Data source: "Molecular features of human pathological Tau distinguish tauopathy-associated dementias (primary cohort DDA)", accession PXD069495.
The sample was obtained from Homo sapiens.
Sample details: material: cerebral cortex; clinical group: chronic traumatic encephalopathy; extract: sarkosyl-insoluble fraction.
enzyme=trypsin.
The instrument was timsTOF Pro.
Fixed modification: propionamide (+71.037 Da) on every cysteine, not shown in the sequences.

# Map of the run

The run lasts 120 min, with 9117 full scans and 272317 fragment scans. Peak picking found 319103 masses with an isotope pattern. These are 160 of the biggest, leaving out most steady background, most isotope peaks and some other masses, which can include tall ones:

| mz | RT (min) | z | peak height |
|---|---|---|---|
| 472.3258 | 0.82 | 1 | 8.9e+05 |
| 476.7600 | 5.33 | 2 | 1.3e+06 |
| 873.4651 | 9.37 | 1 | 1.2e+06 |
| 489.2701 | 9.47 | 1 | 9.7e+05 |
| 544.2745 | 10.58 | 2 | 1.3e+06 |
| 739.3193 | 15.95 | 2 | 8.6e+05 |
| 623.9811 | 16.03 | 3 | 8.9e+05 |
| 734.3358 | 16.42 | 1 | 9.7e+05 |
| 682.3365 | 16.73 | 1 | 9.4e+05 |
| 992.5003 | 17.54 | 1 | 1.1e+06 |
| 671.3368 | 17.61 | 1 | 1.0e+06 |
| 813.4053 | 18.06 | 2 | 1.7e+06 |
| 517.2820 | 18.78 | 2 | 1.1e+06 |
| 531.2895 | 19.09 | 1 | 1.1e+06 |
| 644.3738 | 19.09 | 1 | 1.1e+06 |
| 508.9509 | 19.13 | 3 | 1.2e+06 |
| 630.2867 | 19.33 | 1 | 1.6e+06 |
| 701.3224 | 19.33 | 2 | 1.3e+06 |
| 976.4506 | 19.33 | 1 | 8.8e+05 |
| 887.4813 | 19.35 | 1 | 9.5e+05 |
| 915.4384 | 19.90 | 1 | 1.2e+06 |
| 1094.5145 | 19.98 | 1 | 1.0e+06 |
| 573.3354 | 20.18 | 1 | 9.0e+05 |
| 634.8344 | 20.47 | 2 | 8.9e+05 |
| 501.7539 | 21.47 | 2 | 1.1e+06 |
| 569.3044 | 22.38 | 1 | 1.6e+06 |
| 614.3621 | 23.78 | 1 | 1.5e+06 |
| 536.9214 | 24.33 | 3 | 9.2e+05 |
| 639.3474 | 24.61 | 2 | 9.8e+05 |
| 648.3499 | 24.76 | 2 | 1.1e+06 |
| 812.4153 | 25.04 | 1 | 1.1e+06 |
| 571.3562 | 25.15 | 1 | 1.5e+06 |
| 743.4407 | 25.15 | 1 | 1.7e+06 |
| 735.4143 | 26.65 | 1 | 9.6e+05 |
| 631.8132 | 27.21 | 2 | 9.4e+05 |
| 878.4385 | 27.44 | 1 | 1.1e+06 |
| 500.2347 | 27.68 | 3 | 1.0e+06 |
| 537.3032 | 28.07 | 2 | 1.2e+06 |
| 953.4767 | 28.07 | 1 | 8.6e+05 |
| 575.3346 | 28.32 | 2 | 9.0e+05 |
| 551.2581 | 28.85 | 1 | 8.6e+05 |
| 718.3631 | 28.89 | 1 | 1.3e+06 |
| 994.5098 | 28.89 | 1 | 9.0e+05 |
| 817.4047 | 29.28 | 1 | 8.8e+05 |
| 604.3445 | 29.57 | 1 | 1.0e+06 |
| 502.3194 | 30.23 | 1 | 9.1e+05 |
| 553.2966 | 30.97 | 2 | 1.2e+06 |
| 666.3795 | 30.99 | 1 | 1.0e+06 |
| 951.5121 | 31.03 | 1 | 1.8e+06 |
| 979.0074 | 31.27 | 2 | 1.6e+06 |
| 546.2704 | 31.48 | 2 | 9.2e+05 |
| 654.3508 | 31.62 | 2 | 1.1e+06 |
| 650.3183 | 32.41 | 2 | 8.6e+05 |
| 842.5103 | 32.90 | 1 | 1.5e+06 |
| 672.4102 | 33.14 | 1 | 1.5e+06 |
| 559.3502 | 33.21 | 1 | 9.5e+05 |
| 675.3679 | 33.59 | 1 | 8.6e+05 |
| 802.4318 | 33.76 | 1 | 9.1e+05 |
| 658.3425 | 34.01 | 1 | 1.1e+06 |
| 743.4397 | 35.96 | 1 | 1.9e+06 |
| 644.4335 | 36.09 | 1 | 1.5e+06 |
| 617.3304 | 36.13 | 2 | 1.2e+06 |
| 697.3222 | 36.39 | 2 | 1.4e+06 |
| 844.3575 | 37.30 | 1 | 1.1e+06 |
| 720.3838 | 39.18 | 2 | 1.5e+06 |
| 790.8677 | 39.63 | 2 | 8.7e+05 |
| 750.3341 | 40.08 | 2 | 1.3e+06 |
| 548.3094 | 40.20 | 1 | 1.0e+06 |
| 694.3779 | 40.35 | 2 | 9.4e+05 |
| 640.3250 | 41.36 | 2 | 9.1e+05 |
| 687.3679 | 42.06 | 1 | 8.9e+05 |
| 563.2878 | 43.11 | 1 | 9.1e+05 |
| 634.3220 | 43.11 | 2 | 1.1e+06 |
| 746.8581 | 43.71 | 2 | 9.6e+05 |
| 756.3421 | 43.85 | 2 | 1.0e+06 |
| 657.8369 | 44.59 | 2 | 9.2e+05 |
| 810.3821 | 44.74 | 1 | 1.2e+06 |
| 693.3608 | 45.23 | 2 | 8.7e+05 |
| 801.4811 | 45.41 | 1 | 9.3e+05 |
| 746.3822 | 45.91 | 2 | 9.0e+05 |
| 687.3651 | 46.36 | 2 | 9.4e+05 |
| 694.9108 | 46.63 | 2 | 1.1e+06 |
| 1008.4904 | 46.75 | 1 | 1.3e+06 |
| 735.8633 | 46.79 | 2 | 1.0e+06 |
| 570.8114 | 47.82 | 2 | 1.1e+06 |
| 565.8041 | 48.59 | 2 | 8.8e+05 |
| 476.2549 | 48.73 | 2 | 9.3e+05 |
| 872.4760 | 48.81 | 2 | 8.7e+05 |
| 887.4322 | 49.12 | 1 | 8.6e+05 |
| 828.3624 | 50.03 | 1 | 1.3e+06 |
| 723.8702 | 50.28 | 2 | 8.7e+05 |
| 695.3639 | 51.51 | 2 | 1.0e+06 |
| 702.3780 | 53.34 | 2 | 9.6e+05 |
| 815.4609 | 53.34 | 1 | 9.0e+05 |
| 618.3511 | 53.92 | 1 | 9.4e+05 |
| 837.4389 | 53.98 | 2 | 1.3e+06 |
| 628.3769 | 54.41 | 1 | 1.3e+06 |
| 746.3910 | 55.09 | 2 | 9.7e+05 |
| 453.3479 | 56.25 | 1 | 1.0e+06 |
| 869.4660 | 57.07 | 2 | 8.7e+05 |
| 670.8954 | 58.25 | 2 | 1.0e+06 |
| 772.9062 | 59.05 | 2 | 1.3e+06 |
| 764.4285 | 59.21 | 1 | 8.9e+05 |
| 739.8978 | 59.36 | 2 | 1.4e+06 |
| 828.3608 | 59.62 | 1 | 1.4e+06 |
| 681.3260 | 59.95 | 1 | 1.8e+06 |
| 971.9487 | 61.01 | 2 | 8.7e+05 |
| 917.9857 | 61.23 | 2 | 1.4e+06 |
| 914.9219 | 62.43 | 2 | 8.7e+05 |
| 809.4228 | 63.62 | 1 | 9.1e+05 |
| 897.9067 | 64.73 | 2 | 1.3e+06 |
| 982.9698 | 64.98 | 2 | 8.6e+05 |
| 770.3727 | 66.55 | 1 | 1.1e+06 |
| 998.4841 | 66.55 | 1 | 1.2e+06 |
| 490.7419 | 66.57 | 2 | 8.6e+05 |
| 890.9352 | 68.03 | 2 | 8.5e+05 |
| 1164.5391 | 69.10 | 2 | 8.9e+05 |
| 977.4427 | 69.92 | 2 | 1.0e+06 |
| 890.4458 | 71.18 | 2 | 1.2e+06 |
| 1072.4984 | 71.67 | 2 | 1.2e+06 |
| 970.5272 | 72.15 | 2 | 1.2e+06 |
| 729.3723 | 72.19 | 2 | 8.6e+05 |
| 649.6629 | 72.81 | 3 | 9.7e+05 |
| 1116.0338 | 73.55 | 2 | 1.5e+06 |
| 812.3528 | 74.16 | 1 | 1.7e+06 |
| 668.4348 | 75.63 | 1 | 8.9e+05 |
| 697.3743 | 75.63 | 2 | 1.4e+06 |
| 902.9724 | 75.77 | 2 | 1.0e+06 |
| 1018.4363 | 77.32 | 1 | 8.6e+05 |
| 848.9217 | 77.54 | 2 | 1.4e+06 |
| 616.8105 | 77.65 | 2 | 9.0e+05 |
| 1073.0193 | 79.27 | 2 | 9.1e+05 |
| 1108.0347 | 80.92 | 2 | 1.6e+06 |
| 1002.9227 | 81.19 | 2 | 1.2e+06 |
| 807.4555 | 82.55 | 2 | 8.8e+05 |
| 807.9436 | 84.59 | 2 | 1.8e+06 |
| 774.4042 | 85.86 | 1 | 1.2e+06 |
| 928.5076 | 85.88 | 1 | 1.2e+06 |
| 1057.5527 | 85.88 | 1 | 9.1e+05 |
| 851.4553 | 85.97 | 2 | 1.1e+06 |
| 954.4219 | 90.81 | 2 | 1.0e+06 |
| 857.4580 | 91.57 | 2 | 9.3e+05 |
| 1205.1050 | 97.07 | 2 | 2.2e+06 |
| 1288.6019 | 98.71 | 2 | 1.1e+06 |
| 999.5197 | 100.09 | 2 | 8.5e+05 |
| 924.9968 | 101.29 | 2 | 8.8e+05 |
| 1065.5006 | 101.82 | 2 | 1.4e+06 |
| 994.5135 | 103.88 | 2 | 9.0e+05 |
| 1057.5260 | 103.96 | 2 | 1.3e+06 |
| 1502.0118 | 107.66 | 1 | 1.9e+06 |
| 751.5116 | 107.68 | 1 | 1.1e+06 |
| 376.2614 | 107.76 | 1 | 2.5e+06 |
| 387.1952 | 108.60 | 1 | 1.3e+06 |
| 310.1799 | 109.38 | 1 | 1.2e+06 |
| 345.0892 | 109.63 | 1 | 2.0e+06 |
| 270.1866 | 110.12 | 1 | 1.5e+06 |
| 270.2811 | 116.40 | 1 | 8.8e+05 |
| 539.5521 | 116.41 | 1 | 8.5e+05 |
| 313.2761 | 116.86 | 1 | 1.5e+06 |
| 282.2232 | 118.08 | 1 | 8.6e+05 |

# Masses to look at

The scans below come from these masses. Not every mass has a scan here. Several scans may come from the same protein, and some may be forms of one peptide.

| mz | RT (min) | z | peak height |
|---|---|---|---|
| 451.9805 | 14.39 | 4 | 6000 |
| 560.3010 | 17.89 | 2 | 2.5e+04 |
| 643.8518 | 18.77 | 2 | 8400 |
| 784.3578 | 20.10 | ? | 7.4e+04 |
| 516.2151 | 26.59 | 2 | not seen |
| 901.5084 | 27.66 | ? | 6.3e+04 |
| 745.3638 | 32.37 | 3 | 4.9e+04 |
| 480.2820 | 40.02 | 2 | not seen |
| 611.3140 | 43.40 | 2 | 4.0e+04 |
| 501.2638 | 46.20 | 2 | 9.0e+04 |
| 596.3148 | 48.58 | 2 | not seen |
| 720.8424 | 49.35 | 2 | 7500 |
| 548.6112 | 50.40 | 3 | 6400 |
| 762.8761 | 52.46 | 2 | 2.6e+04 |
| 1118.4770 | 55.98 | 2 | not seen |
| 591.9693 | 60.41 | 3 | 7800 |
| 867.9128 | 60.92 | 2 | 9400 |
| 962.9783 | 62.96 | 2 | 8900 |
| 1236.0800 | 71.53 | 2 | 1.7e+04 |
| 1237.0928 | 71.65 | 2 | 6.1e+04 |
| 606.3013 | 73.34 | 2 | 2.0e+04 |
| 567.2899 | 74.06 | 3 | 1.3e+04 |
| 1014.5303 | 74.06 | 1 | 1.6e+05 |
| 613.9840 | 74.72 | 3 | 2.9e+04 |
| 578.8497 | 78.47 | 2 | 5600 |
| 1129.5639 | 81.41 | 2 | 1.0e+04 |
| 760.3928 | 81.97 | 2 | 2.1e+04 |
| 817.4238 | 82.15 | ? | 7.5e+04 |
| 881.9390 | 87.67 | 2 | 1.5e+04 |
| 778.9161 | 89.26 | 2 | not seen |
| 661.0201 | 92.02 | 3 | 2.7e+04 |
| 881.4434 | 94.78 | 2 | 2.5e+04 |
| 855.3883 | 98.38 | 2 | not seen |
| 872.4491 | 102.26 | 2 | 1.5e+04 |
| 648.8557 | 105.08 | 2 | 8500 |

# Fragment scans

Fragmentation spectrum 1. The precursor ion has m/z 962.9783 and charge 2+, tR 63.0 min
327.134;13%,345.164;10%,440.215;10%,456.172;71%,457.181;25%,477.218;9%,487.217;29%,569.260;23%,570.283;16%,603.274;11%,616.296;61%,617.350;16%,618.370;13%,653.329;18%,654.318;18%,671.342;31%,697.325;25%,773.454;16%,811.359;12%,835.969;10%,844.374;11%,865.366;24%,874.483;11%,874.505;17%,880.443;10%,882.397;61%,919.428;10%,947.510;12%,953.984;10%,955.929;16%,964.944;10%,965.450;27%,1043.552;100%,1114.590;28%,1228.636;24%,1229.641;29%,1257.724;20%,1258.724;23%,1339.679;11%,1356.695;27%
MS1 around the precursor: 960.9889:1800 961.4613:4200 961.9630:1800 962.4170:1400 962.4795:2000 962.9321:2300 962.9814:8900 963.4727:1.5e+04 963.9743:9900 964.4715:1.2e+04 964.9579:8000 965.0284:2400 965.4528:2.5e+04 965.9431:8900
Peak assignments:
1043.552 y(9)
456.172 b(3)
882.397 b(7)
1229.641 y(11) isotope
1114.590 y(10)
1356.695 y(12)
697.325 b(5)
865.366 b(7)-NH3
1228.636 y(11)
569.260 b(4)
618.370 y(5)
327.134 b(2)
811.359 b(6)
1339.679 y(12)-NH3
Sequence: YYEIQNAPEQACLLAK, probability 90%
Protein: 14-3-3 protein eta (YWHAH, Q04917)

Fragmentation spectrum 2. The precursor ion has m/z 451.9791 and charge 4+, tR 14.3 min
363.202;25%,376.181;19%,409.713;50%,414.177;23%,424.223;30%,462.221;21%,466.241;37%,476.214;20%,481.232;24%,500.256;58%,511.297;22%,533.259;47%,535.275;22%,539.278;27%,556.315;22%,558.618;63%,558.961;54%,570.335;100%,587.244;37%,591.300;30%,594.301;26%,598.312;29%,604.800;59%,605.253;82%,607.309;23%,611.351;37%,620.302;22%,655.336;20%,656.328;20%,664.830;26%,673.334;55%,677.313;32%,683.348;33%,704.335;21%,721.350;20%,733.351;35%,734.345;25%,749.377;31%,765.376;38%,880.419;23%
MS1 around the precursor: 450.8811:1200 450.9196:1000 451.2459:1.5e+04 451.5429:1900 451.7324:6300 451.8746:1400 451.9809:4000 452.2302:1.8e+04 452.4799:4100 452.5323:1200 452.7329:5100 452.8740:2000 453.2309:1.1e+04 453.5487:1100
Peak assignments:
558.618 y(15)^3
604.800 b(11)^2
500.256 y(4)
673.334 y(12)^2
765.376 y(7)-H2O
466.241 internal RPPD
539.278 b(5)-H2O
664.830 y(12)-NH3^2
363.202 y(3)
880.419 y(8)
376.181 b(7)-H2O^2
Sequence: MATRPPDRPEGPHTSR, probability 90%
Protein: Receptor-type tyrosine-protein phosphatase N2 (PTPRN2, Q92932)

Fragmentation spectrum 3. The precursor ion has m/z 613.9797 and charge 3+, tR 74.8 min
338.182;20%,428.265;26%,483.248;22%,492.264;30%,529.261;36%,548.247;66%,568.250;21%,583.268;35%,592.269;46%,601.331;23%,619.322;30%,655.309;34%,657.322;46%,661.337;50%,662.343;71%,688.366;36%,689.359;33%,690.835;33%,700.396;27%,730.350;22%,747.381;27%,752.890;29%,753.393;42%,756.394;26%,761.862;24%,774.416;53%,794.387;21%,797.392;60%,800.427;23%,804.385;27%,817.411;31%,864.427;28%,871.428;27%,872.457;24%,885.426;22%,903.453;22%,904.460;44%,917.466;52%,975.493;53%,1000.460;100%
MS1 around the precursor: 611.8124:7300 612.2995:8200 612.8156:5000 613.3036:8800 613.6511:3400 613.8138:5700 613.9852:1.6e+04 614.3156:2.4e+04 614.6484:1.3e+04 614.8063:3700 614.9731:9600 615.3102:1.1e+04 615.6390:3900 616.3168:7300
Peak assignments:
797.392 y(6)
655.309 y(10)^2
690.835 y(11)^2
761.862 y(13)^2
Sequence: VFAAAAFDHICTFEVK, probability 90%
Protein: EPM2A-interacting protein 1 (EPM2AIP1, Q7L775)
Further peaks fit a co-eluting peptide: RFDEILEASDGIM[Oxidation]VAR [z=3] - y(4) 492.264, b(4) 548.247, b(6) 774.416, y(8) 864.427, b(7) 903.453

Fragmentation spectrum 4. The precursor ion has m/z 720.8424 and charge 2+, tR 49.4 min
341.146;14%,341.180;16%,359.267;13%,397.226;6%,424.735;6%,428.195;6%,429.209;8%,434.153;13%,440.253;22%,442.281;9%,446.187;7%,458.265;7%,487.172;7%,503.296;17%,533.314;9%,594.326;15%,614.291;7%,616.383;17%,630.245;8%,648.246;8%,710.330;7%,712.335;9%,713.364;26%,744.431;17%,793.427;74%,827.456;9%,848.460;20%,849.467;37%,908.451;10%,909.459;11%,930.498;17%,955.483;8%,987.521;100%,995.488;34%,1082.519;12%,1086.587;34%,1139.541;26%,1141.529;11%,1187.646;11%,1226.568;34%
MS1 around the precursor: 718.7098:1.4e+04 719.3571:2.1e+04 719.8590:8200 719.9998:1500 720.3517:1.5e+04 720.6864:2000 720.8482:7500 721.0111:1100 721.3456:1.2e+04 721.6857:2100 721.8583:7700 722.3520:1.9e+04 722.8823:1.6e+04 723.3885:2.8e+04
Peak assignments:
793.427 y(6)
1226.568 y(11)
995.488 y(8)
1139.541 y(10)
341.146 b(4)-H2O
359.267 y(3)
1082.519 y(9)
909.459 y(7) isotope
908.451 y(7)
533.314 y(4)
648.246 b(7)
630.245 b(7)-H2O
446.187 b(5)
Sequence: DVSGSSDPYCLVK, probability 99%
Protein: RasGAP-activating-like protein 1 (RASAL1, O95294)

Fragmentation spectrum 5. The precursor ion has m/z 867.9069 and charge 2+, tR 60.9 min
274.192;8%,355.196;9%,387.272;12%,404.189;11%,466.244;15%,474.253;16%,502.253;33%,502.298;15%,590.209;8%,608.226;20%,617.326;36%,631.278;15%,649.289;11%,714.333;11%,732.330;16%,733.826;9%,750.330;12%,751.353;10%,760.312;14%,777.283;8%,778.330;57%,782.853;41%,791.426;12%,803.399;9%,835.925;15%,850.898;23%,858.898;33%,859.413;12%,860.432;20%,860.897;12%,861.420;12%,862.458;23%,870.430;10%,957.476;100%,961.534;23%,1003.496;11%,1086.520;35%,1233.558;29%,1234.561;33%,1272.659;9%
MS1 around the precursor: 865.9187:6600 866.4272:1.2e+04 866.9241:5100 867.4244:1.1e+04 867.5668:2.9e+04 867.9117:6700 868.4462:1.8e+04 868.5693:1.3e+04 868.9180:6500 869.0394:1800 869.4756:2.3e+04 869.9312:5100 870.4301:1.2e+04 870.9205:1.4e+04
Peak assignments:
957.476 y(8)
778.330 b(7)
782.853 y(13)^2
617.326 y(5)
1086.520 y(9)
502.253 b(5)
858.898 prec-H2O^2
1234.561 y(10) isotope
1233.558 y(10)
860.432 y(7)
732.330 y(12)^2
474.253 a(5)
502.298 y(4)
631.278 b(6)-H2O
760.312 b(7)-H2O
387.272 y(3)
750.330 a(7)
649.289 b(6)
714.333 b(7)-CH4SO
355.196 b(4)-H2O
803.399 y(6)
274.192 y(2)
Sequence: VATTEM[Oxidation]EPGWDDLVR, probability 99%
Protein: EPM2A-interacting protein 1 (EPM2AIP1, Q7L775)

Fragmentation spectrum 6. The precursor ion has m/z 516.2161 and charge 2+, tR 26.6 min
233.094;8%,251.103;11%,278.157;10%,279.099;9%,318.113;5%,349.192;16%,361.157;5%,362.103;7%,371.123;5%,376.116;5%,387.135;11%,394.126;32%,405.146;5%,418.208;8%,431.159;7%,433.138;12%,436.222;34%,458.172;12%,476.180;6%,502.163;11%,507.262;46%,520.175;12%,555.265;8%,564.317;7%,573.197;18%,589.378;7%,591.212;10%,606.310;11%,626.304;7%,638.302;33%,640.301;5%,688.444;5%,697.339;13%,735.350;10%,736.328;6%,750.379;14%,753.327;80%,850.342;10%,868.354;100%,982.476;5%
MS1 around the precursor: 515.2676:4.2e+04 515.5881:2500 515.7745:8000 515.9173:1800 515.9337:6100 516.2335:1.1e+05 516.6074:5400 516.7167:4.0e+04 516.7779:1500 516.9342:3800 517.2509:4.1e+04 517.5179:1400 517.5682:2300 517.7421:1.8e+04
Peak assignments:
868.354 y(8)
753.327 y(7)
507.262 y(5)
436.222 y(4)
638.302 y(6)
394.126 b(3)
349.192 y(3)
433.138 internal DDMA
251.103 a(2)
278.157 y(2)
850.342 y(8)-H2O
279.099 b(2)
418.208 y(4)-H2O
362.103 internal DDM
405.146 internal DMAS
361.157 internal MASA
376.116 b(3)-H2O
318.113 internal DMA
Sequence: YDDMASAMK, probability 98%
Protein: 14-3-3 protein eta (YWHAH, Q04917)
Further peaks fit a co-eluting peptide: HALLEADVAAHQDR [z=3] - y(4) 555.265, b(5) 564.317, y(5) 626.304, y(6) 697.339, b(7) 750.379, y(9) 982.476

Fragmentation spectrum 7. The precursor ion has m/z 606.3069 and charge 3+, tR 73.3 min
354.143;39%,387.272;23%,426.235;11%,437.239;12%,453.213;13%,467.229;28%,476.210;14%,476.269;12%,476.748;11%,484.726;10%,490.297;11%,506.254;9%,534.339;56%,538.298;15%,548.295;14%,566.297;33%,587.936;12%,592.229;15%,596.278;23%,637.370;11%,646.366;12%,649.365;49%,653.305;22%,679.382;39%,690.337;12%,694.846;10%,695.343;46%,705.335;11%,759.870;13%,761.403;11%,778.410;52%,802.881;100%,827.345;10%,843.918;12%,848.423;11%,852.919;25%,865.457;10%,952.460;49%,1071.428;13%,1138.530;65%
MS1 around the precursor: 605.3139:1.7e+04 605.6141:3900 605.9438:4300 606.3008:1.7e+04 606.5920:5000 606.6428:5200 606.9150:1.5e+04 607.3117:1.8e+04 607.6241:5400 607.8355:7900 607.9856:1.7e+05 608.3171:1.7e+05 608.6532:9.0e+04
Peak assignments:
802.881 y(12)^2
1138.530 y(8)
534.339 y(4)
778.410 y(6)
649.365 y(5)
952.460 y(7)
354.143 internal SEH
679.382 b(6)
566.297 b(5)
387.272 y(3)
538.298 a(5)
453.213 internal VSEH
865.457 b(7)
694.846 y(10)^2
Sequence: LVSEHIWCEDFLVR, probability 99%
Protein: Receptor-type tyrosine-protein phosphatase N2 (PTPRN2, Q92932) (or a close relative)

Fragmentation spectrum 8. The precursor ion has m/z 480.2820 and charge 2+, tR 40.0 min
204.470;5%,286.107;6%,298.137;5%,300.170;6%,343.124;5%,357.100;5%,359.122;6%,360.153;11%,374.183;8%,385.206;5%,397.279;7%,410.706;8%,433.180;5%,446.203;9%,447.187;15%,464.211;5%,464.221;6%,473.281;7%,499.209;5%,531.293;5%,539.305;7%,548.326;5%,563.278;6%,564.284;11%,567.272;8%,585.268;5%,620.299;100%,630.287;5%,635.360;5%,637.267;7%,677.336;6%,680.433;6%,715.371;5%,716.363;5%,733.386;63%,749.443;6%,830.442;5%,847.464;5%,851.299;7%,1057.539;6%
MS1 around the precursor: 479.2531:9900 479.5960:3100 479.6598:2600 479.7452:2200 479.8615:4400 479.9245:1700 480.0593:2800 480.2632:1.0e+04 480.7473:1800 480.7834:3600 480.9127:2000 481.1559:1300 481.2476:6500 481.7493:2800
Peak assignments:
620.299 y(6)
733.386 y(7)
447.187 y(4)-NH3
360.153 y(3)-NH3
446.203 y(4)-H2O
397.279 b(4)
563.278 y(5)
716.363 y(7)-NH3
464.211 y(4)
715.371 y(7)-H2O
Sequence: LLIGVSSDR, probability 99%
Protein: ATP synthase F(1) complex subunit gamma, mitochondrial (ATP5F1C, P36542)

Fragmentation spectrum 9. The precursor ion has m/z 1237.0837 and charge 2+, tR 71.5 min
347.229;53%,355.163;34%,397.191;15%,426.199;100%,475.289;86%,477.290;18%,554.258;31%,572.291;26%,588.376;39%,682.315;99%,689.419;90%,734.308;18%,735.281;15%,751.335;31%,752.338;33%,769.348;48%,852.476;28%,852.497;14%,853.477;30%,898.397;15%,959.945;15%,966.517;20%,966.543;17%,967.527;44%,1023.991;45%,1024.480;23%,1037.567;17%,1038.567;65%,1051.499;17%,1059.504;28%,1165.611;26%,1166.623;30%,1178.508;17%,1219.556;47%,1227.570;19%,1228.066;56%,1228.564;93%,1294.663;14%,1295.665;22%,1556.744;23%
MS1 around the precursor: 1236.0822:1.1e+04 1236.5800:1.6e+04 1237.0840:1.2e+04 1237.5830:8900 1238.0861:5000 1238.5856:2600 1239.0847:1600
Peak assignments: no ion series assigned
Sequence: unidentified

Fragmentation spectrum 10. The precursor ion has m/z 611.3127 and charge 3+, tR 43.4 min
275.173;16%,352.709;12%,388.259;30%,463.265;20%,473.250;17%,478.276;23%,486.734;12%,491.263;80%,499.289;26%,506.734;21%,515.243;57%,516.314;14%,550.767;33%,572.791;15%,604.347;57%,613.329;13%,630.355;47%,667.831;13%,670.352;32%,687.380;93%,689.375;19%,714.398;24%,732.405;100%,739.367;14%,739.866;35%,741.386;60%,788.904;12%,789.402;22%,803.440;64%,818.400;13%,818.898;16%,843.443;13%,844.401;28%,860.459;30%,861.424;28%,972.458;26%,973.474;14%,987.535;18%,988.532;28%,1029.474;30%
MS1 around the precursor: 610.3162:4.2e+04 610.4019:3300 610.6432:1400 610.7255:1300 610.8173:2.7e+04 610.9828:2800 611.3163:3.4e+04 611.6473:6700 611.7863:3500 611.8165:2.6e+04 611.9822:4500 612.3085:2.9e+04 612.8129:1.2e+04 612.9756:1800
Peak assignments:
687.380 y(7)
515.243 y(10)-NH3^2
630.355 y(6)
670.352 y(7)-NH3
1029.474 y(10)-NH3
388.259 y(4)
861.424 y(8)
844.401 y(8)-NH3
499.289 y(5)-NH3
972.458 y(9)-NH3
275.173 y(3)
516.314 y(5)
843.443 b(8)
613.329 y(6)-NH3
486.734 y(9)-NH3^2
Sequence: EIVLTQ[Deamidated]TGQCGNQIGAK, probability 60%; alternatively EIVLTQTGQ[Deamidated]CGNQIGAK, probability 15%; alternatively EIVLTQTGQCGNQIGAK with an M+1 precursor, probability 10%; alternatively none of these, probability 15%
Protein: Tubulin beta 8B (TUBB8B, A6NNZ2)

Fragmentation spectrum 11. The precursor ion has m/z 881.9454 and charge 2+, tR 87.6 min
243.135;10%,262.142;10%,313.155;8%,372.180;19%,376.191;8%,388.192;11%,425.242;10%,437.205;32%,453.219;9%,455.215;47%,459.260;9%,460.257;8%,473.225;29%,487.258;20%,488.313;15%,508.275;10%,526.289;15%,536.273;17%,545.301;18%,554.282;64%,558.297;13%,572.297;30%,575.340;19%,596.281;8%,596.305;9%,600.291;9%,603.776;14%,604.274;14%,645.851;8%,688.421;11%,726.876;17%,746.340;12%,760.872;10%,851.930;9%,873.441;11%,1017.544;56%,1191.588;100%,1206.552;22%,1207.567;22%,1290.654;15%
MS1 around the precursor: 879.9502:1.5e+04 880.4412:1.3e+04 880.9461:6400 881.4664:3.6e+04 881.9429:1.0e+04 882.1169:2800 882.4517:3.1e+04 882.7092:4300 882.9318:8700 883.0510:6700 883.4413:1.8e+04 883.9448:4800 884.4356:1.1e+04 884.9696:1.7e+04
Peak assignments:
1191.588 y(10)
554.282 b(5)-H2O
1017.544 y(9)
455.215 b(4)-H2O
572.297 b(5)
473.225 b(4)
372.180 b(3)
575.340 y(5)
1290.654 y(11)
488.313 y(4)
746.340 b(6)
873.441 prec-NH3^2
688.421 y(6)
262.142 y(2)
243.135 b(2)
760.872 y(13)^2
596.305 y(10)^2
Sequence: ELETVCN[Deamidated]DVLSLLDK, probability 95%
Protein: 14-3-3 protein eta (YWHAH, Q04917)

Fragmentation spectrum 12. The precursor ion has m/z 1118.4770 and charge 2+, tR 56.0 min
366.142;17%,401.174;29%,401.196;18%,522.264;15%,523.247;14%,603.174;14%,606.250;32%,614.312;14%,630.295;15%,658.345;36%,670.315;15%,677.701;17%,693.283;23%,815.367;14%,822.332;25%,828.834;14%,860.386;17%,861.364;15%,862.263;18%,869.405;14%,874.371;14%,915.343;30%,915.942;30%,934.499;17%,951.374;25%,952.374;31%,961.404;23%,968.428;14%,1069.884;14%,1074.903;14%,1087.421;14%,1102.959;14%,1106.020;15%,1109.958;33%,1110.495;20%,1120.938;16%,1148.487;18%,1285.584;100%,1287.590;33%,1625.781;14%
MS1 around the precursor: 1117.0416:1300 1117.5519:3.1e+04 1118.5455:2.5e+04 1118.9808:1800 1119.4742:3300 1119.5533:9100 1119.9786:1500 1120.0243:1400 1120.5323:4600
Peak assignments:
1285.584 y(12)
1109.958 prec-NH3^2
606.250 b(6)
401.174 y(4)
822.332 b(8)
951.374 b(9)
961.404 y(9)
693.283 b(7)
874.371 y(8)
Sequence: SSASSWSEEPVQSNMDISTGH, probability 90%
Protein: Receptor-type tyrosine-protein phosphatase N2 (PTPRN2, Q92932)

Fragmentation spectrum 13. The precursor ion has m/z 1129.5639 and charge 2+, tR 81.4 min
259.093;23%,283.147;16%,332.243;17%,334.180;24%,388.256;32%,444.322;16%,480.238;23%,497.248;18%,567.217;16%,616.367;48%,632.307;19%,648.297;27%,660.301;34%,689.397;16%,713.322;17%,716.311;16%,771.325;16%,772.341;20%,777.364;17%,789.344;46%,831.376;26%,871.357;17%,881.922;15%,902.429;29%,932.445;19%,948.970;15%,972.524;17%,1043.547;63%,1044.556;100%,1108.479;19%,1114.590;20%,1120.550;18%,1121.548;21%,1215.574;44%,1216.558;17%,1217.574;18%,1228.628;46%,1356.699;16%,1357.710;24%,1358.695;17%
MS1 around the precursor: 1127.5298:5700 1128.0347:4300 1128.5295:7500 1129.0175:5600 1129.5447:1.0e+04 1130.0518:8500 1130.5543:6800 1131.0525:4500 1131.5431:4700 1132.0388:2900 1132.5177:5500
Against scan 1, the neutral mass is about 333.17 Da heavier. Recurring here: that scan's y(9), y(10), y(11) and y(12). Moved by the same mass: scan 1's b(2) to 660.301 (b(5) here), b(3) to 789.344 (b(6) here), b(4) to 902.429 (b(7) here), b(7) to 1215.574 (b(10) here).
Peak assignments:
1043.547 y(9)
789.344 b(6)
1228.628 y(11)
1215.574 b(10)
660.301 b(5)
902.429 b(7)
1357.710 y(12) isotope
334.180 b(3)
1114.590 y(10)
632.307 a(5)
1120.550 prec-H2O^2
497.248 b(4)
1356.699 y(12)
689.397 y(6)
771.325 b(6)-H2O
444.322 y(4)
Sequence: SVFYYEIQNAPEQACLLAK, probability 99%
Protein: 14-3-3 protein eta (YWHAH, Q04917)

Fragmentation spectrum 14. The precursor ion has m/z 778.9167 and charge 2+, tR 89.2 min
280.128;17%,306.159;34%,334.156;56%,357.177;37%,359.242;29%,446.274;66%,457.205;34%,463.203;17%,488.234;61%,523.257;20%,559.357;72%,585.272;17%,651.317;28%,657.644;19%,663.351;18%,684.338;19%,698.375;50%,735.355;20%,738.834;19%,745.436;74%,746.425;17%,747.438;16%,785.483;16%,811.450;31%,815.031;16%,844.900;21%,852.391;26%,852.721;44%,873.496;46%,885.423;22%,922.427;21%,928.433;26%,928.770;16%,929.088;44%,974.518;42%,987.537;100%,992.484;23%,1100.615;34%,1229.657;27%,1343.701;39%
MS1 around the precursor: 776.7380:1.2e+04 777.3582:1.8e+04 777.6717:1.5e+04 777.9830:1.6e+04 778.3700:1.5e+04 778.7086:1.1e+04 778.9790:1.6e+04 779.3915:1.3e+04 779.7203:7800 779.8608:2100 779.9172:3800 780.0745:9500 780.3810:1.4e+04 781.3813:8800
Peak assignments:
987.537 y(8)
745.436 y(6)
559.357 y(5)
446.274 y(4)
873.496 y(7)
1343.701 y(11)
357.177 internal NEL
1100.615 y(9)
457.205 b(4)
359.242 y(3)
1229.657 y(10)
684.338 b(6)
663.351 y(11)-H2O^2
Sequence: NVNELNQWLSALR, probability 99%
Protein: RasGAP-activating-like protein 1 (RASAL1, O95294)

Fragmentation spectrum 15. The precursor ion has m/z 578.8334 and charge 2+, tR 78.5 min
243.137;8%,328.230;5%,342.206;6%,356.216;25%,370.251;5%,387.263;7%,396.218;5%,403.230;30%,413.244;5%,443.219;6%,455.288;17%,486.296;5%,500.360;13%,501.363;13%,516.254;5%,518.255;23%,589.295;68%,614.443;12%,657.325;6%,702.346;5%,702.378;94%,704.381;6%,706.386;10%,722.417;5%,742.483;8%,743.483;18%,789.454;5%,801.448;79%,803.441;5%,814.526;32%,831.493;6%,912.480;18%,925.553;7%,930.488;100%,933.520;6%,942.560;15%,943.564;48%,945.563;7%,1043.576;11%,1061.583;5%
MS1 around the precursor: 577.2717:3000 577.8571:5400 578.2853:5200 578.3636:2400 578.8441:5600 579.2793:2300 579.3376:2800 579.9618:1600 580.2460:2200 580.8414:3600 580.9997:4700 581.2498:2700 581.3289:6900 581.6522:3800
Peak assignments:
930.488 y(8)
702.378 y(6)
801.448 y(7)
589.295 y(5)
403.230 y(3)
356.216 b(3)
518.255 y(4)
912.480 y(8)-H2O
455.288 b(4)
1043.576 y(9)
Sequence: LLEVLADLDR, probability 99%
Protein: RasGAP-activating-like protein 1 (RASAL1, O95294)

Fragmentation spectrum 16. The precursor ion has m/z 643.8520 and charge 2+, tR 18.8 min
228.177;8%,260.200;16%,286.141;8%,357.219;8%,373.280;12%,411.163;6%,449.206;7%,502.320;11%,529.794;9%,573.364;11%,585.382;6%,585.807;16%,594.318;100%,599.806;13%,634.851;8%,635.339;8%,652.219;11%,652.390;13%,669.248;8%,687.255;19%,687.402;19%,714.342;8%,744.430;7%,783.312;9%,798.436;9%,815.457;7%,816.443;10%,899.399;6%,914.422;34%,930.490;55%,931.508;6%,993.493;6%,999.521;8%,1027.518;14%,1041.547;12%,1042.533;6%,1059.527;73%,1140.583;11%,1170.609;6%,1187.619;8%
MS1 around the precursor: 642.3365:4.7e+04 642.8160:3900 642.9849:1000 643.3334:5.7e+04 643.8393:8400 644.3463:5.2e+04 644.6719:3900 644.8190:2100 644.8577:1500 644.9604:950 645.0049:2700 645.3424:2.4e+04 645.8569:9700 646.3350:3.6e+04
Peak assignments:
594.318 y(10)^2
1059.527 y(9)
930.490 y(8)
914.422 b(8)
687.402 y(6)
260.200 y(2)
585.807 y(10)-NH3^2
1027.518 b(9)
373.280 y(3)
1140.583 b(10)
573.364 y(5)
502.320 y(4)
816.443 y(7)
798.436 y(7)-H2O
714.342 b(6)
357.219 b(3)
1187.619 y(10)
634.851 prec-H2O^2
635.339 prec-NH3^2
449.206 b(8)-NH3^2
1170.609 y(10)-NH3
Sequence: VKENENAELLK, probability 99%
Protein: Coiled-coil domain-containing protein 92 (CCDC92, Q53HC0)

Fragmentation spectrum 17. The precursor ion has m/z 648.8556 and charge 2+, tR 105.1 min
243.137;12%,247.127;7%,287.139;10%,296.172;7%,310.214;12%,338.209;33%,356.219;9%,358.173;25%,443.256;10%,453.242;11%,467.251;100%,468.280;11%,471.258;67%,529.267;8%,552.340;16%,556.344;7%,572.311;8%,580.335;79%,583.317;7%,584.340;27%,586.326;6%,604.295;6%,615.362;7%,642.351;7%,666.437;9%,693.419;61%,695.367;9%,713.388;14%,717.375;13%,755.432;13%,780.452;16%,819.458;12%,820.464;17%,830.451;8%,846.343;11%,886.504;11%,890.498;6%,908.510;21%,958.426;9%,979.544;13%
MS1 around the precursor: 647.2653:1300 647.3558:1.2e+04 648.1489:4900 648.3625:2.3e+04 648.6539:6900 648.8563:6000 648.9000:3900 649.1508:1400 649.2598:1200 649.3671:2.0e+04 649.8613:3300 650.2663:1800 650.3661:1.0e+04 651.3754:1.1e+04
Peak assignments:
467.251 b(4)
580.335 b(5)
693.419 b(6)
338.209 b(3)-H2O
908.510 b(9)
780.452 b(7)
552.340 a(5)
979.544 b(10)
717.375 y(8)
819.458 b(8)-H2O
243.137 b(2)
356.219 b(3)
830.451 y(9)
247.127 y(2)
890.498 b(9)-H2O
604.295 y(7)
Sequence: ELIE[Dehydrated]IISGAAALD, probability 85%; alternatively none of these, probability 15%
Protein: ATP synthase F(1) complex subunit gamma, mitochondrial (ATP5F1C, P36542)

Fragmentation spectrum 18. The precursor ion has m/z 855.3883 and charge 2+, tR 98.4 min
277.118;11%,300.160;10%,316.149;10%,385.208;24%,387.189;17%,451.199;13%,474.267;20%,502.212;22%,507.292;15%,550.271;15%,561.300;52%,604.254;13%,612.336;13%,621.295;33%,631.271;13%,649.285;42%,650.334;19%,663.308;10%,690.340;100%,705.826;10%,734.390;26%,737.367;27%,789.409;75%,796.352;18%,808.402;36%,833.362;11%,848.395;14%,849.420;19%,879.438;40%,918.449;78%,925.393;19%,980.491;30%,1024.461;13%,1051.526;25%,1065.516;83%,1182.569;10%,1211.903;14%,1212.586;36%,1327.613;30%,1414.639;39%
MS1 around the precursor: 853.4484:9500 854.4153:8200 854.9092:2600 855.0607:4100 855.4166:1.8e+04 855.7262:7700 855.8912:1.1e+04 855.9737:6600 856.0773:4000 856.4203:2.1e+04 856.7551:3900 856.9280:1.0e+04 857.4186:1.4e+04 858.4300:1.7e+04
Peak assignments:
385.208 b(4)
612.336 y(6)
Sequence: DGVLVDEFGLPQIPAS + an iron(III) ion in place of three protons (+52.911 Da) (site open), probability 40%; alternatively none of these, probability 60%
Protein: Charged multivesicular body protein 5 (CHMP5, Q9NZZ3), if the peptide is right

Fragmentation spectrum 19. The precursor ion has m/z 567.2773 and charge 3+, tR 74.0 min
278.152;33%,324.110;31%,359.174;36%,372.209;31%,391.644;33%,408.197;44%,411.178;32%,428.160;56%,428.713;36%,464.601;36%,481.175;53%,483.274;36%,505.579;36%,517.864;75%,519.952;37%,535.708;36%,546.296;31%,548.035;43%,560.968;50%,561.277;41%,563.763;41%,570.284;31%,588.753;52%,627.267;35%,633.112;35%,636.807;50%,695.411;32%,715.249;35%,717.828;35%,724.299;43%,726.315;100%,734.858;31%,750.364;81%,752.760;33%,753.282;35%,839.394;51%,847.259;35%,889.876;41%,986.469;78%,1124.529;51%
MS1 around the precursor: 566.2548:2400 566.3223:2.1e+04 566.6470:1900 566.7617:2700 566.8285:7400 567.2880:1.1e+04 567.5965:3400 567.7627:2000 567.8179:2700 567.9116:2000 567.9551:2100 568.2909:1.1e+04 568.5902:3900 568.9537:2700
Peak assignments:
726.315 y(5)
750.364 y(11)^2
986.469 y(7)
839.394 y(6)
561.277 prec-H2O^3
Sequence: TVTQFHFLSWYDR, probability 90%
Protein: Receptor-type tyrosine-protein phosphatase N2 (PTPRN2, Q92932)

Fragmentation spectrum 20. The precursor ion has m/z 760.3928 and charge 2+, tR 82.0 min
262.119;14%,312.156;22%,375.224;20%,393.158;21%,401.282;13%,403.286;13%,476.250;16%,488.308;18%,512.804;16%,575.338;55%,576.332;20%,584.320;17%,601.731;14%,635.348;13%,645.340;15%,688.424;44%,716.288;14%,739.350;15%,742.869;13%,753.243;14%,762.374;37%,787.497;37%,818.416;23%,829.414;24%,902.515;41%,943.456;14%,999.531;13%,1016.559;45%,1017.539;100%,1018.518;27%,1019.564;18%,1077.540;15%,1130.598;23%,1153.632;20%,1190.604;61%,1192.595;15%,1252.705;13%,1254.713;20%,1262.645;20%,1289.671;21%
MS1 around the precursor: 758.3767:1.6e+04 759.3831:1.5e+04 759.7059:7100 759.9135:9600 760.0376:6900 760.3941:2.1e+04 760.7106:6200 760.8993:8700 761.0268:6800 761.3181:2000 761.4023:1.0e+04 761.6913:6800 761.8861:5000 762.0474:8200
Compared with scan 11, this peptide measures about 243.11 Da lighter. Recurring here: scan 11's y(4), y(5) and y(6).
Peak assignments:
1190.604 y(10)
575.338 y(5)
1016.559 y(9)
688.424 y(6)
902.515 y(8)
787.497 y(7)
312.156 b(3)-H2O
1289.671 y(11)
375.224 y(3)
488.308 y(4)
645.340 y(11)^2
999.531 y(9)-NH3
Sequence: ETVCNDVLSLLDK, probability 99%
Protein: 14-3-3 protein eta (YWHAH, Q04917)

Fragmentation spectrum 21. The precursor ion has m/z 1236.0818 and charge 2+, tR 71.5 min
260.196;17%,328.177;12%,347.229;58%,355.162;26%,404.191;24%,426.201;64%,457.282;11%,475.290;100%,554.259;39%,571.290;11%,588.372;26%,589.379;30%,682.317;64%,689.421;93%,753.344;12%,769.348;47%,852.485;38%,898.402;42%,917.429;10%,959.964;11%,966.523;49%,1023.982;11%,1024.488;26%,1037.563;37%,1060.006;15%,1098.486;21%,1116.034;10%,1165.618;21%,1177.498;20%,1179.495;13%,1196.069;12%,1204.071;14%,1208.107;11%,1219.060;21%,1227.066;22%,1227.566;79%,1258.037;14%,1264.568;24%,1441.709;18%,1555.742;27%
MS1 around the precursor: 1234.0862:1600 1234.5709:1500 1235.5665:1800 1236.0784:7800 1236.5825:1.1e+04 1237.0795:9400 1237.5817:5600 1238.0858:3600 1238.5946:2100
Peak assignments:
475.290 y(4)
689.421 y(6)
1227.566 prec-NH3^2
347.229 y(3)
966.523 y(8)
852.485 y(7)
1037.563 y(9)
588.372 y(5)
1227.066 prec-H2O^2
1165.618 y(10)
1177.498 b(10)
260.196 y(2)
457.282 y(4)-H2O
Sequence: [Formyl]-DNLAQQSFNMEQANYTIQSLK, probability 45%; alternatively DNLAQQS[Formyl]FNMEQANYTIQSLK, probability 40%; alternatively none of these, probability 15%
Positional isomers that this scan does not fully resolve.
Protein: Charged multivesicular body protein 5 (CHMP5, Q9NZZ3), if the peptide is right

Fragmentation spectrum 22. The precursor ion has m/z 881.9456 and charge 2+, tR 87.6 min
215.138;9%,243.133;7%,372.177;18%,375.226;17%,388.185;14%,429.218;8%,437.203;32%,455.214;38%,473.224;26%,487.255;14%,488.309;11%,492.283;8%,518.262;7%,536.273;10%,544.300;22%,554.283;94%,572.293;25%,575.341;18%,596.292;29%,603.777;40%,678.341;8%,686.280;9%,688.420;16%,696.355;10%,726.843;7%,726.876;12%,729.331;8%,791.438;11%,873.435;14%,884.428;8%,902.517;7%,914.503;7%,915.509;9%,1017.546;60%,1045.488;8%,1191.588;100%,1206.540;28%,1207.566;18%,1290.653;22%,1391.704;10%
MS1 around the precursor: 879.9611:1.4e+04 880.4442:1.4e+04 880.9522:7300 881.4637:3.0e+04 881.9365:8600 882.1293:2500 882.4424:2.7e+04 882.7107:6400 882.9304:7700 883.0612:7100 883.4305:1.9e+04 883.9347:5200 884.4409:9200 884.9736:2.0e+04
The same precursor as scan 11 and at about the same time. The peaks in common include that scan's b(5), y(4), y(5), y(6), y(9), y(10), y(10)^2 and y(11).
Peak assignments:
1191.588 y(10)
554.283 b(5)-H2O
1017.546 y(9)
455.214 b(4)-H2O
596.292 y(10)^2
473.224 b(4)
572.293 b(5)
1290.653 y(11)
544.300 a(5)
575.341 y(5)
372.177 b(3)
375.226 y(3)
688.420 y(6)
873.435 prec-NH3^2
488.309 y(4)
696.355 y(12)^2
1391.704 y(12)
215.138 a(2)
243.133 b(2)
902.517 y(8)
Sequence: ELETVCN[Deamidated]DVLSLLDK, probability 99%
Protein: 14-3-3 protein eta (YWHAH, Q04917)

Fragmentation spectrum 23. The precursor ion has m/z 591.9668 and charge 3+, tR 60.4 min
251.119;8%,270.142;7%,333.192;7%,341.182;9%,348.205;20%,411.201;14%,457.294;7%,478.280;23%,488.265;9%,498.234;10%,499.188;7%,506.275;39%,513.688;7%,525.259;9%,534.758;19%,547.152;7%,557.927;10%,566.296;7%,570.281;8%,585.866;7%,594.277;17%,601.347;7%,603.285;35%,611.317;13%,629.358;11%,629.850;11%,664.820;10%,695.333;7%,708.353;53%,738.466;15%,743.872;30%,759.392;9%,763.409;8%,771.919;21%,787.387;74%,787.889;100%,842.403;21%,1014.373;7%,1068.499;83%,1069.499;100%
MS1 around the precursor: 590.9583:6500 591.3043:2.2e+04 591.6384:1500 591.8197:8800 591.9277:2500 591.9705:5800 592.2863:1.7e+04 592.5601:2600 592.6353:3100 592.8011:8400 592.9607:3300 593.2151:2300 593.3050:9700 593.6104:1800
Peak assignments:
787.889 y(13)^2 isotope
1069.499 y(8) isotope
1068.499 y(8)
787.387 y(13)^2
708.353 y(11)^2
603.285 y(9)^2
743.872 y(12)^2
842.403 y(6)
348.205 internal PLH
534.758 y(8)^2
594.277 y(9)-H2O^2
525.259 y(13)^3
341.182 b(4)-H2O
566.296 y(4)
270.142 b(3)-H2O
695.333 y(5)
Sequence: SLSAPLHPEFEEVYR, probability 99%
Protein: Coiled-coil domain-containing protein 92 (CCDC92, Q53HC0)

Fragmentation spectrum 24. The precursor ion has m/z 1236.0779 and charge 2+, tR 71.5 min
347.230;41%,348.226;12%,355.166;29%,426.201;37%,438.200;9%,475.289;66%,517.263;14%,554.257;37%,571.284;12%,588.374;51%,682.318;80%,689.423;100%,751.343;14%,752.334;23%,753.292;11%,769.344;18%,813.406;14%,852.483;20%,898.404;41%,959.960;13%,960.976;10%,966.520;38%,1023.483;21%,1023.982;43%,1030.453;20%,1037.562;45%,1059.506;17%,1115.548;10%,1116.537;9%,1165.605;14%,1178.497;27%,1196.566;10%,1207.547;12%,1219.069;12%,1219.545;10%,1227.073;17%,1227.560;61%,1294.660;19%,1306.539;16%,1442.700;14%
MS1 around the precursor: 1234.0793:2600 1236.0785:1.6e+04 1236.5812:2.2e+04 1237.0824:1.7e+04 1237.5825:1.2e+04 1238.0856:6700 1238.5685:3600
Peak assignments: no ion series assigned
Sequence: not identified

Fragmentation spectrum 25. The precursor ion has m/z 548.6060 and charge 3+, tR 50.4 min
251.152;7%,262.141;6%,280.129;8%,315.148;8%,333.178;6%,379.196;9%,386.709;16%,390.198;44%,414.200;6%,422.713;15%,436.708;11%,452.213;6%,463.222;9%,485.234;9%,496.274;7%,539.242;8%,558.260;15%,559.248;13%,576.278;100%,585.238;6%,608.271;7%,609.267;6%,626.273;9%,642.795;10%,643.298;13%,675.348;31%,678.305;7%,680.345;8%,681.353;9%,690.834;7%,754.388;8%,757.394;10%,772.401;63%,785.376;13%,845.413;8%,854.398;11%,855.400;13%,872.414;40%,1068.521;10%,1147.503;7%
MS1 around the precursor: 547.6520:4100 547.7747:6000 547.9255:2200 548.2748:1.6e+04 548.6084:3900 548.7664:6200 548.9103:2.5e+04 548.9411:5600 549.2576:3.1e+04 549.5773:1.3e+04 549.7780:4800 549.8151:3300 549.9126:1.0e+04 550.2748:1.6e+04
Peak assignments:
576.278 y(5)
772.401 y(7)
390.198 y(4)
872.414 b(7)
675.348 y(6)
386.709 y(7)^2
558.260 y(5)-H2O
559.248 y(5)-NH3
643.298 y(11)^2 isotope
785.376 b(6)
854.398 b(7)-H2O
436.708 b(7)^2
642.795 y(11)^2
1068.521 b(9)
485.234 b(8)^2
539.242 internal IHCN
754.388 y(7)-H2O
280.129 y(5)-NH3^2
315.148 internal WGA
251.152 internal IH
262.141 y(2)
333.178 y(3)
Sequence: FVIHCNSPVWGADK, probability 99%
Protein: Core histone macro-H2A.1 (MACROH2A1, O75367)

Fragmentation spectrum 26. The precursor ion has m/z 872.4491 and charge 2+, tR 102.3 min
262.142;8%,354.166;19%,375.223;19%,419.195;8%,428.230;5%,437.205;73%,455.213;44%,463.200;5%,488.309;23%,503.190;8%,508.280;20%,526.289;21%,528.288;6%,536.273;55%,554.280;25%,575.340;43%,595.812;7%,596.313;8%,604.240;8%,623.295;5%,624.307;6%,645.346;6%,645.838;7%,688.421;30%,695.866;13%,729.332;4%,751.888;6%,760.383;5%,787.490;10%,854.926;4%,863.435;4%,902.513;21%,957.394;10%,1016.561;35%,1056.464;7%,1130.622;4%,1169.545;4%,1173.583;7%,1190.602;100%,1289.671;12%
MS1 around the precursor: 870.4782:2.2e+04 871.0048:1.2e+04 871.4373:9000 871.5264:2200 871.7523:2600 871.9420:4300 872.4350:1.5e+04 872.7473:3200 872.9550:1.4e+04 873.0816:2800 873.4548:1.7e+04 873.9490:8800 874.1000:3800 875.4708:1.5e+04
Against scan 11, the neutral mass is about 18.99 Da lighter. Shared peaks include scan 11's y(2), y(4), y(5) and y(6).
Peak assignments:
1190.602 y(10)
437.205 b(4)-H2O
536.273 b(5)-H2O
455.213 b(4)
575.340 y(5)
1016.561 y(9)
688.421 y(6)
554.280 b(5)
488.309 y(4)
902.513 y(8)
526.289 a(5)
375.223 y(3)
354.166 b(3)
695.866 y(12)^2
1289.671 y(11)
957.394 b(8)
787.490 y(7)
262.142 y(2)
596.313 y(10)^2 isotope
503.190 internal VCND
1056.464 b(9)
1173.583 y(10)-NH3
595.812 y(10)^2
645.346 y(11)^2
760.383 y(13)^2
1169.545 b(10)
863.435 prec-H2O^2
Sequence: [Glu->pyro-Glu]-ELETVCNDVLSLLDK, probability 75%; alternatively none of these, probability 25%
Protein: 14-3-3 protein eta (YWHAH, Q04917), if the peptide is right

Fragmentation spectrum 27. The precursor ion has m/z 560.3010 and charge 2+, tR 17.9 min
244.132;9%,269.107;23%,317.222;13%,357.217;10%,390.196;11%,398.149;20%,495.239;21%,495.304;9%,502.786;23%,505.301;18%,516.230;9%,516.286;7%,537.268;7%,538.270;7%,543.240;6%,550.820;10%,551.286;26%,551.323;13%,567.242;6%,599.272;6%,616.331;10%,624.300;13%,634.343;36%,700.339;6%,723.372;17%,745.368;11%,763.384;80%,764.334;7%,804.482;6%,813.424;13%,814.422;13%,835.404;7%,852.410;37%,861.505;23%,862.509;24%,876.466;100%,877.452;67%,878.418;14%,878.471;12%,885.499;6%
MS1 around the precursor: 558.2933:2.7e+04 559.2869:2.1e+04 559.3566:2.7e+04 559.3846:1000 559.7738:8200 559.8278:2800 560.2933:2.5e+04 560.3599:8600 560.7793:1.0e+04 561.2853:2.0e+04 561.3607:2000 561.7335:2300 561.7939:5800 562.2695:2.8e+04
Peak assignments:
876.466 y(8)
763.384 y(7)
634.343 y(6)
551.286 prec-H2O^2
502.786 y(9)^2
505.301 y(5)
317.222 y(3)
745.368 y(7)-H2O
616.331 y(6)-H2O
357.217 b(3)
244.132 b(2)
Sequence: DKLEETSGLK, probability 99%
Protein: Receptor-type tyrosine-protein phosphatase N2 (PTPRN2, Q92932)
Further peaks fit a co-eluting peptide: MHEVSFQDK [z=2] - b(2) 269.107, b(3) 398.149, y(4) 537.268, y(5) 624.300, y(6) 723.372, y(7) 852.410

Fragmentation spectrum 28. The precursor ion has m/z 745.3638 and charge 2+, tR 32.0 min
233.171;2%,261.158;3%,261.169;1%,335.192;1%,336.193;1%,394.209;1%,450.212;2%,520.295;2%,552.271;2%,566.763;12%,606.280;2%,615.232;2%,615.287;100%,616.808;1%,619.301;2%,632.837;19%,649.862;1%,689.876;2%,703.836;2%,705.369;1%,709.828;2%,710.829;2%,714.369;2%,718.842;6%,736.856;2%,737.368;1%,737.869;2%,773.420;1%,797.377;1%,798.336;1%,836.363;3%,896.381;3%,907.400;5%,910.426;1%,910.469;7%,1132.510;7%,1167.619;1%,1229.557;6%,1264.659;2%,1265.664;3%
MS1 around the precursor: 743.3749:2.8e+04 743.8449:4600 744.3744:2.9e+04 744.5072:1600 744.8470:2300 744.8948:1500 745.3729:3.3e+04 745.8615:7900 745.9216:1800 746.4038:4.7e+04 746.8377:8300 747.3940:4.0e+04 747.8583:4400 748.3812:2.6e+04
Peak assignments:
615.287 y(11)^2
566.763 y(10)^2
1132.510 y(10)
1229.557 y(11)
907.400 y(8)
836.363 y(7)
261.158 b(2)
450.212 y(4)
606.280 y(11)-H2O^2
736.856 prec-NH3^2
335.192 y(3)
394.209 internal PPQA
Sequence: FLPPQAEQEDSTK, probability 99%
Protein: Receptor-type tyrosine-protein phosphatase N2 (PTPRN2, Q92932)

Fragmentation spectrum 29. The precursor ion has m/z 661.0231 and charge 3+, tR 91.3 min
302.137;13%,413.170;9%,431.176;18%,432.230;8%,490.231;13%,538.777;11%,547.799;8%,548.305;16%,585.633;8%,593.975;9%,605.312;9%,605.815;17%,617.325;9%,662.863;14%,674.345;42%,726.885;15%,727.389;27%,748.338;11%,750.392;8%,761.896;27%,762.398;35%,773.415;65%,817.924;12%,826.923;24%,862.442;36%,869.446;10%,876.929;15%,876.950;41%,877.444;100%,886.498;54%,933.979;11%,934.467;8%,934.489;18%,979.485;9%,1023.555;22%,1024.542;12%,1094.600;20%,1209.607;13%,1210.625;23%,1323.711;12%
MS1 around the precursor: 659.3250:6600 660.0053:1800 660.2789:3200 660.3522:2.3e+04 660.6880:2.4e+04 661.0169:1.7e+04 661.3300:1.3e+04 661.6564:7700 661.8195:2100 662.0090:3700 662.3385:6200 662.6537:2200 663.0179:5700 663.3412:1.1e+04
Peak assignments: no ion series assigned
Sequence: unassigned
A peptide near this m/z would explain some peaks: ILTEAEIDAHLVALAERD [z=3] - y(6) 674.345, y(7) 773.415, y(8) 886.498, y(9) 1023.555, y(10) 1094.600

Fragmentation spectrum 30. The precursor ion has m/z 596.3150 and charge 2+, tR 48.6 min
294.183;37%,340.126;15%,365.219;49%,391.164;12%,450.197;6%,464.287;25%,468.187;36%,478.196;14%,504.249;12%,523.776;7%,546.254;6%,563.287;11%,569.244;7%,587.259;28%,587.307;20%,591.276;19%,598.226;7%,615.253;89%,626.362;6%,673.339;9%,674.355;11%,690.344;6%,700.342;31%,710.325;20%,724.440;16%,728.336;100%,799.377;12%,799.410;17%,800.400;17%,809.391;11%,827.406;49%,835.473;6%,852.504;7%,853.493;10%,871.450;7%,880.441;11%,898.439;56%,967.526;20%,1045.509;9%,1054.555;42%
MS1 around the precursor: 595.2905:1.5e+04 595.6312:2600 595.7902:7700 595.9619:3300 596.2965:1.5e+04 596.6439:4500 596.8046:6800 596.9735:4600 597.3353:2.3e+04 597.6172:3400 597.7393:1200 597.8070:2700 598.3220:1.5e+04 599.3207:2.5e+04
Peak assignments:
728.336 b(6)
615.253 b(5)
898.439 b(8)
827.406 b(7)
365.219 y(3)
1054.555 y(9)
294.183 y(2)
468.187 b(4)
700.342 a(6)
587.259 a(5)
464.287 y(4)
587.307 prec-H2O^2
967.526 y(8)
710.325 b(6)-H2O
799.410 a(7)
724.440 y(6)
340.126 b(3)
478.196 internal SDQF
391.164 internal DQF
504.249 internal DQFL
809.391 b(7)-H2O
880.441 b(8)-H2O
1045.509 b(9)
598.226 b(5)-NH3
852.504 y(7)
835.473 y(7)-NH3
Sequence: HSDQFLVAFK, probability 99%
Protein: ATP synthase F(1) complex subunit gamma, mitochondrial (ATP5F1C, P36542)

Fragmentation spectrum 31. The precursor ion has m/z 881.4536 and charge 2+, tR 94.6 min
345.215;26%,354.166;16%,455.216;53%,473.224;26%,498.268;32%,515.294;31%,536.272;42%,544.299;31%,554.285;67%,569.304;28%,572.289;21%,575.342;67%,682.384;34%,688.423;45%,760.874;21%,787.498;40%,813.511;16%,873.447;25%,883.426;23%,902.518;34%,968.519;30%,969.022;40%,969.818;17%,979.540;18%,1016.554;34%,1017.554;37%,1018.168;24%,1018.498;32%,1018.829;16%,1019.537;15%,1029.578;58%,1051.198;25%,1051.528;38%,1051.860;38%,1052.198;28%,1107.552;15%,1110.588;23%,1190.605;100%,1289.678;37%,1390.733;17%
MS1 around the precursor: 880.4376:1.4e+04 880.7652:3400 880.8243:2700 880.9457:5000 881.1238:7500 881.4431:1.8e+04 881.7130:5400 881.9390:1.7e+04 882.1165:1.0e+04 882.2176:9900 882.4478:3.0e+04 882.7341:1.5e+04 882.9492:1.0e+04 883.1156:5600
Compared with scan 11, the neutral mass is about 0.98 Da lighter. The peaks in common include that scan's b(4), b(5), y(5) and y(6). Moved by the same mass: scan 11's y(9) to 1016.554, y(10) to 1190.605, y(11) to 1289.678.
Peak assignments:
1190.605 y(10)
575.342 y(5)
554.285 b(5)-H2O
455.216 b(4)-H2O
688.423 y(6)
787.498 y(7)
1289.678 y(11)
1017.554 y(9) isotope
902.518 y(8)
1016.554 y(9)
544.299 a(5)
473.224 b(4)
572.289 b(5)
1390.733 y(12)
354.166 b(3)-H2O
Sequence: ELETVCNDVLSLLDK, probability 99%
Protein: 14-3-3 protein eta (YWHAH, Q04917)

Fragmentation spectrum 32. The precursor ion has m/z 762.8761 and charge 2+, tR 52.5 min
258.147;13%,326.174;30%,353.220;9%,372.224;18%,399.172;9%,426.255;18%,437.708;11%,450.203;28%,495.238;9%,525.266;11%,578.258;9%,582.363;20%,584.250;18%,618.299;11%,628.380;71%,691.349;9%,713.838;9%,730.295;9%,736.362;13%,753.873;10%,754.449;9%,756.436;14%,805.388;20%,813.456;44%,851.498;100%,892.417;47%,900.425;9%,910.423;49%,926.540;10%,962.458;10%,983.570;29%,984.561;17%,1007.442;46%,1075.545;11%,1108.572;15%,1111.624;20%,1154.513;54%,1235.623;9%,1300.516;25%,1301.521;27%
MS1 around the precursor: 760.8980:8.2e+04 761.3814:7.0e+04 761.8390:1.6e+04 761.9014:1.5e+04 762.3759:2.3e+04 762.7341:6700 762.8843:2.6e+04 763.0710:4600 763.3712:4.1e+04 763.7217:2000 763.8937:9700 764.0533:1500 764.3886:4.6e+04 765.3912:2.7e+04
Peak assignments:
1154.513 y(9)
892.417 y(7)
1007.442 y(8)
450.203 y(3)
805.388 y(6)
258.147 b(3)
1075.545 b(10)
437.708 y(7)-H2O^2
962.458 b(9)
753.873 prec-H2O^2
691.349 y(5)
353.220 b(4)-H2O
Sequence: VASLFDSNQICEK, probability 99%
Protein: EPM2A-interacting protein 1 (EPM2AIP1, Q7L775)

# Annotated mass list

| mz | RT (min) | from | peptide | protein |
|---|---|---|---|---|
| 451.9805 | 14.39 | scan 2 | MATRPPDRPEGPHTSR | PTPRN2 |
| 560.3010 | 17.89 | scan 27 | DKLEETSGLK | PTPRN2 |
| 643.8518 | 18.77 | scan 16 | VKENENAELLK | CCDC92 |
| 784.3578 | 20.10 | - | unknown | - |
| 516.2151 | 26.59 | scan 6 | YDDMASAMK | YWHAH |
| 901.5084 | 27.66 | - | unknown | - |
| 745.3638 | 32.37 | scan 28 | FLPPQAEQEDSTK | PTPRN2 |
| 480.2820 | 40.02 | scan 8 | LLIGVSSDR | ATP5F1C |
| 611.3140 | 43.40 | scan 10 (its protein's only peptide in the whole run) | EIVLTQ[Deamidated]TGQCGNQIGAK (modification uncertain) | TUBB8B (rests on one peptide) |
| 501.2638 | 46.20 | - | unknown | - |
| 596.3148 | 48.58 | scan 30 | HSDQFLVAFK | ATP5F1C |
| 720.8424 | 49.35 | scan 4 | DVSGSSDPYCLVK | RASAL1 |
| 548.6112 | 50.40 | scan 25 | FVIHCNSPVWGADK | MACROH2A1 |
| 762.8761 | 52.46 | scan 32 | VASLFDSNQICEK | EPM2AIP1 |
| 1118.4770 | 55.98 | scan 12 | SSASSWSEEPVQSNMDISTGH | PTPRN2 |
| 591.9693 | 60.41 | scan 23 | SLSAPLHPEFEEVYR | CCDC92 |
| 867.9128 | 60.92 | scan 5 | VATTEM[Oxidation]EPGWDDLVR | EPM2AIP1 |
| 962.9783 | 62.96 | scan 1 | YYEIQNAPEQACLLAK | YWHAH |
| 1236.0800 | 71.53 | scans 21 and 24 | [Formyl]-DNLAQQSFNMEQANYTIQSLK (only a guess) | CHMP5, if the peptide is right |
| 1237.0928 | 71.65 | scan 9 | unknown | - |
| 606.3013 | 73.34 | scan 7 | LVSEHIWCEDFLVR | PTPRN2 (or a close relative) |
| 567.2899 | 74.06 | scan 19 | TVTQFHFLSWYDR | PTPRN2 |
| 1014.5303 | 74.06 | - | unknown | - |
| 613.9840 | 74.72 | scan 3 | VFAAAAFDHICTFEVK | EPM2AIP1 |
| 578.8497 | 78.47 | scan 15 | LLEVLADLDR | RASAL1 |
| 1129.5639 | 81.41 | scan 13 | SVFYYEIQNAPEQACLLAK | YWHAH |
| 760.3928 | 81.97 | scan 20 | ETVCNDVLSLLDK | YWHAH |
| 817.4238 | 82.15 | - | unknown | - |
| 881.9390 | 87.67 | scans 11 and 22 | ELETVCN[Deamidated]DVLSLLDK | YWHAH |
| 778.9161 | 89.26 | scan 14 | NVNELNQWLSALR | RASAL1 |
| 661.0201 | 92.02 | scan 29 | unknown | - |
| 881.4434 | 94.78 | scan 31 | ELETVCNDVLSLLDK | YWHAH |
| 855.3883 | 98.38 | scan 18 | DGVLVDEFGLPQIPAS + an iron(III) ion in place of three protons (+52.911 Da) (site open) (only a guess) | CHMP5, if the peptide is right |
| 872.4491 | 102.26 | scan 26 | [Glu->pyro-Glu]-ELETVCNDVLSLLDK (uncertain) | YWHAH, if the peptide is right |
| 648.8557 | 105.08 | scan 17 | ELIE[Dehydrated]IISGAAALD | ATP5F1C |

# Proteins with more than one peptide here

- Scans 1, 6, 11, 13, 20, 22 and 31: 5 peptides of 14-3-3 protein eta (YWHAH, Q04917). These scans cover residues 20-28, 92-106 and 180-198 of its 246 residues. Scan 26 may belong here too.
- Scans 2, 7, 12, 19, 27 and 28: 6 peptides of Receptor-type tyrosine-protein phosphatase N2 (PTPRN2, Q92932). These scans cover residues 579-588, 602-614, 674-689, 709-729, 875-888 and 902-914 of its 1015 residues. 1 of the peptides could also come from a close relative.
- Scans 3, 5 and 32: 3 peptides of EPM2A-interacting protein 1 (EPM2AIP1, Q7L775). These scans cover residues 403-418, 547-559 and 586-600 of its 607 residues.
- Scans 4, 14 and 15: 3 peptides of RasGAP-activating-like protein 1 (RASAL1, O95294). These scans cover residues 21-33, 656-668 and 775-784 of its 804 residues.
- Scans 8, 17 and 30: 3 peptides of ATP synthase F(1) complex subunit gamma, mitochondrial (ATP5F1C, P36542). These scans cover residues 92-100, 145-154 and 286-298 of its 298 residues.
- Scans 16 and 23: 2 peptides of Coiled-coil domain-containing protein 92 (CCDC92, Q53HC0). These scans cover residues 97-107 and 209-223 of its 331 residues.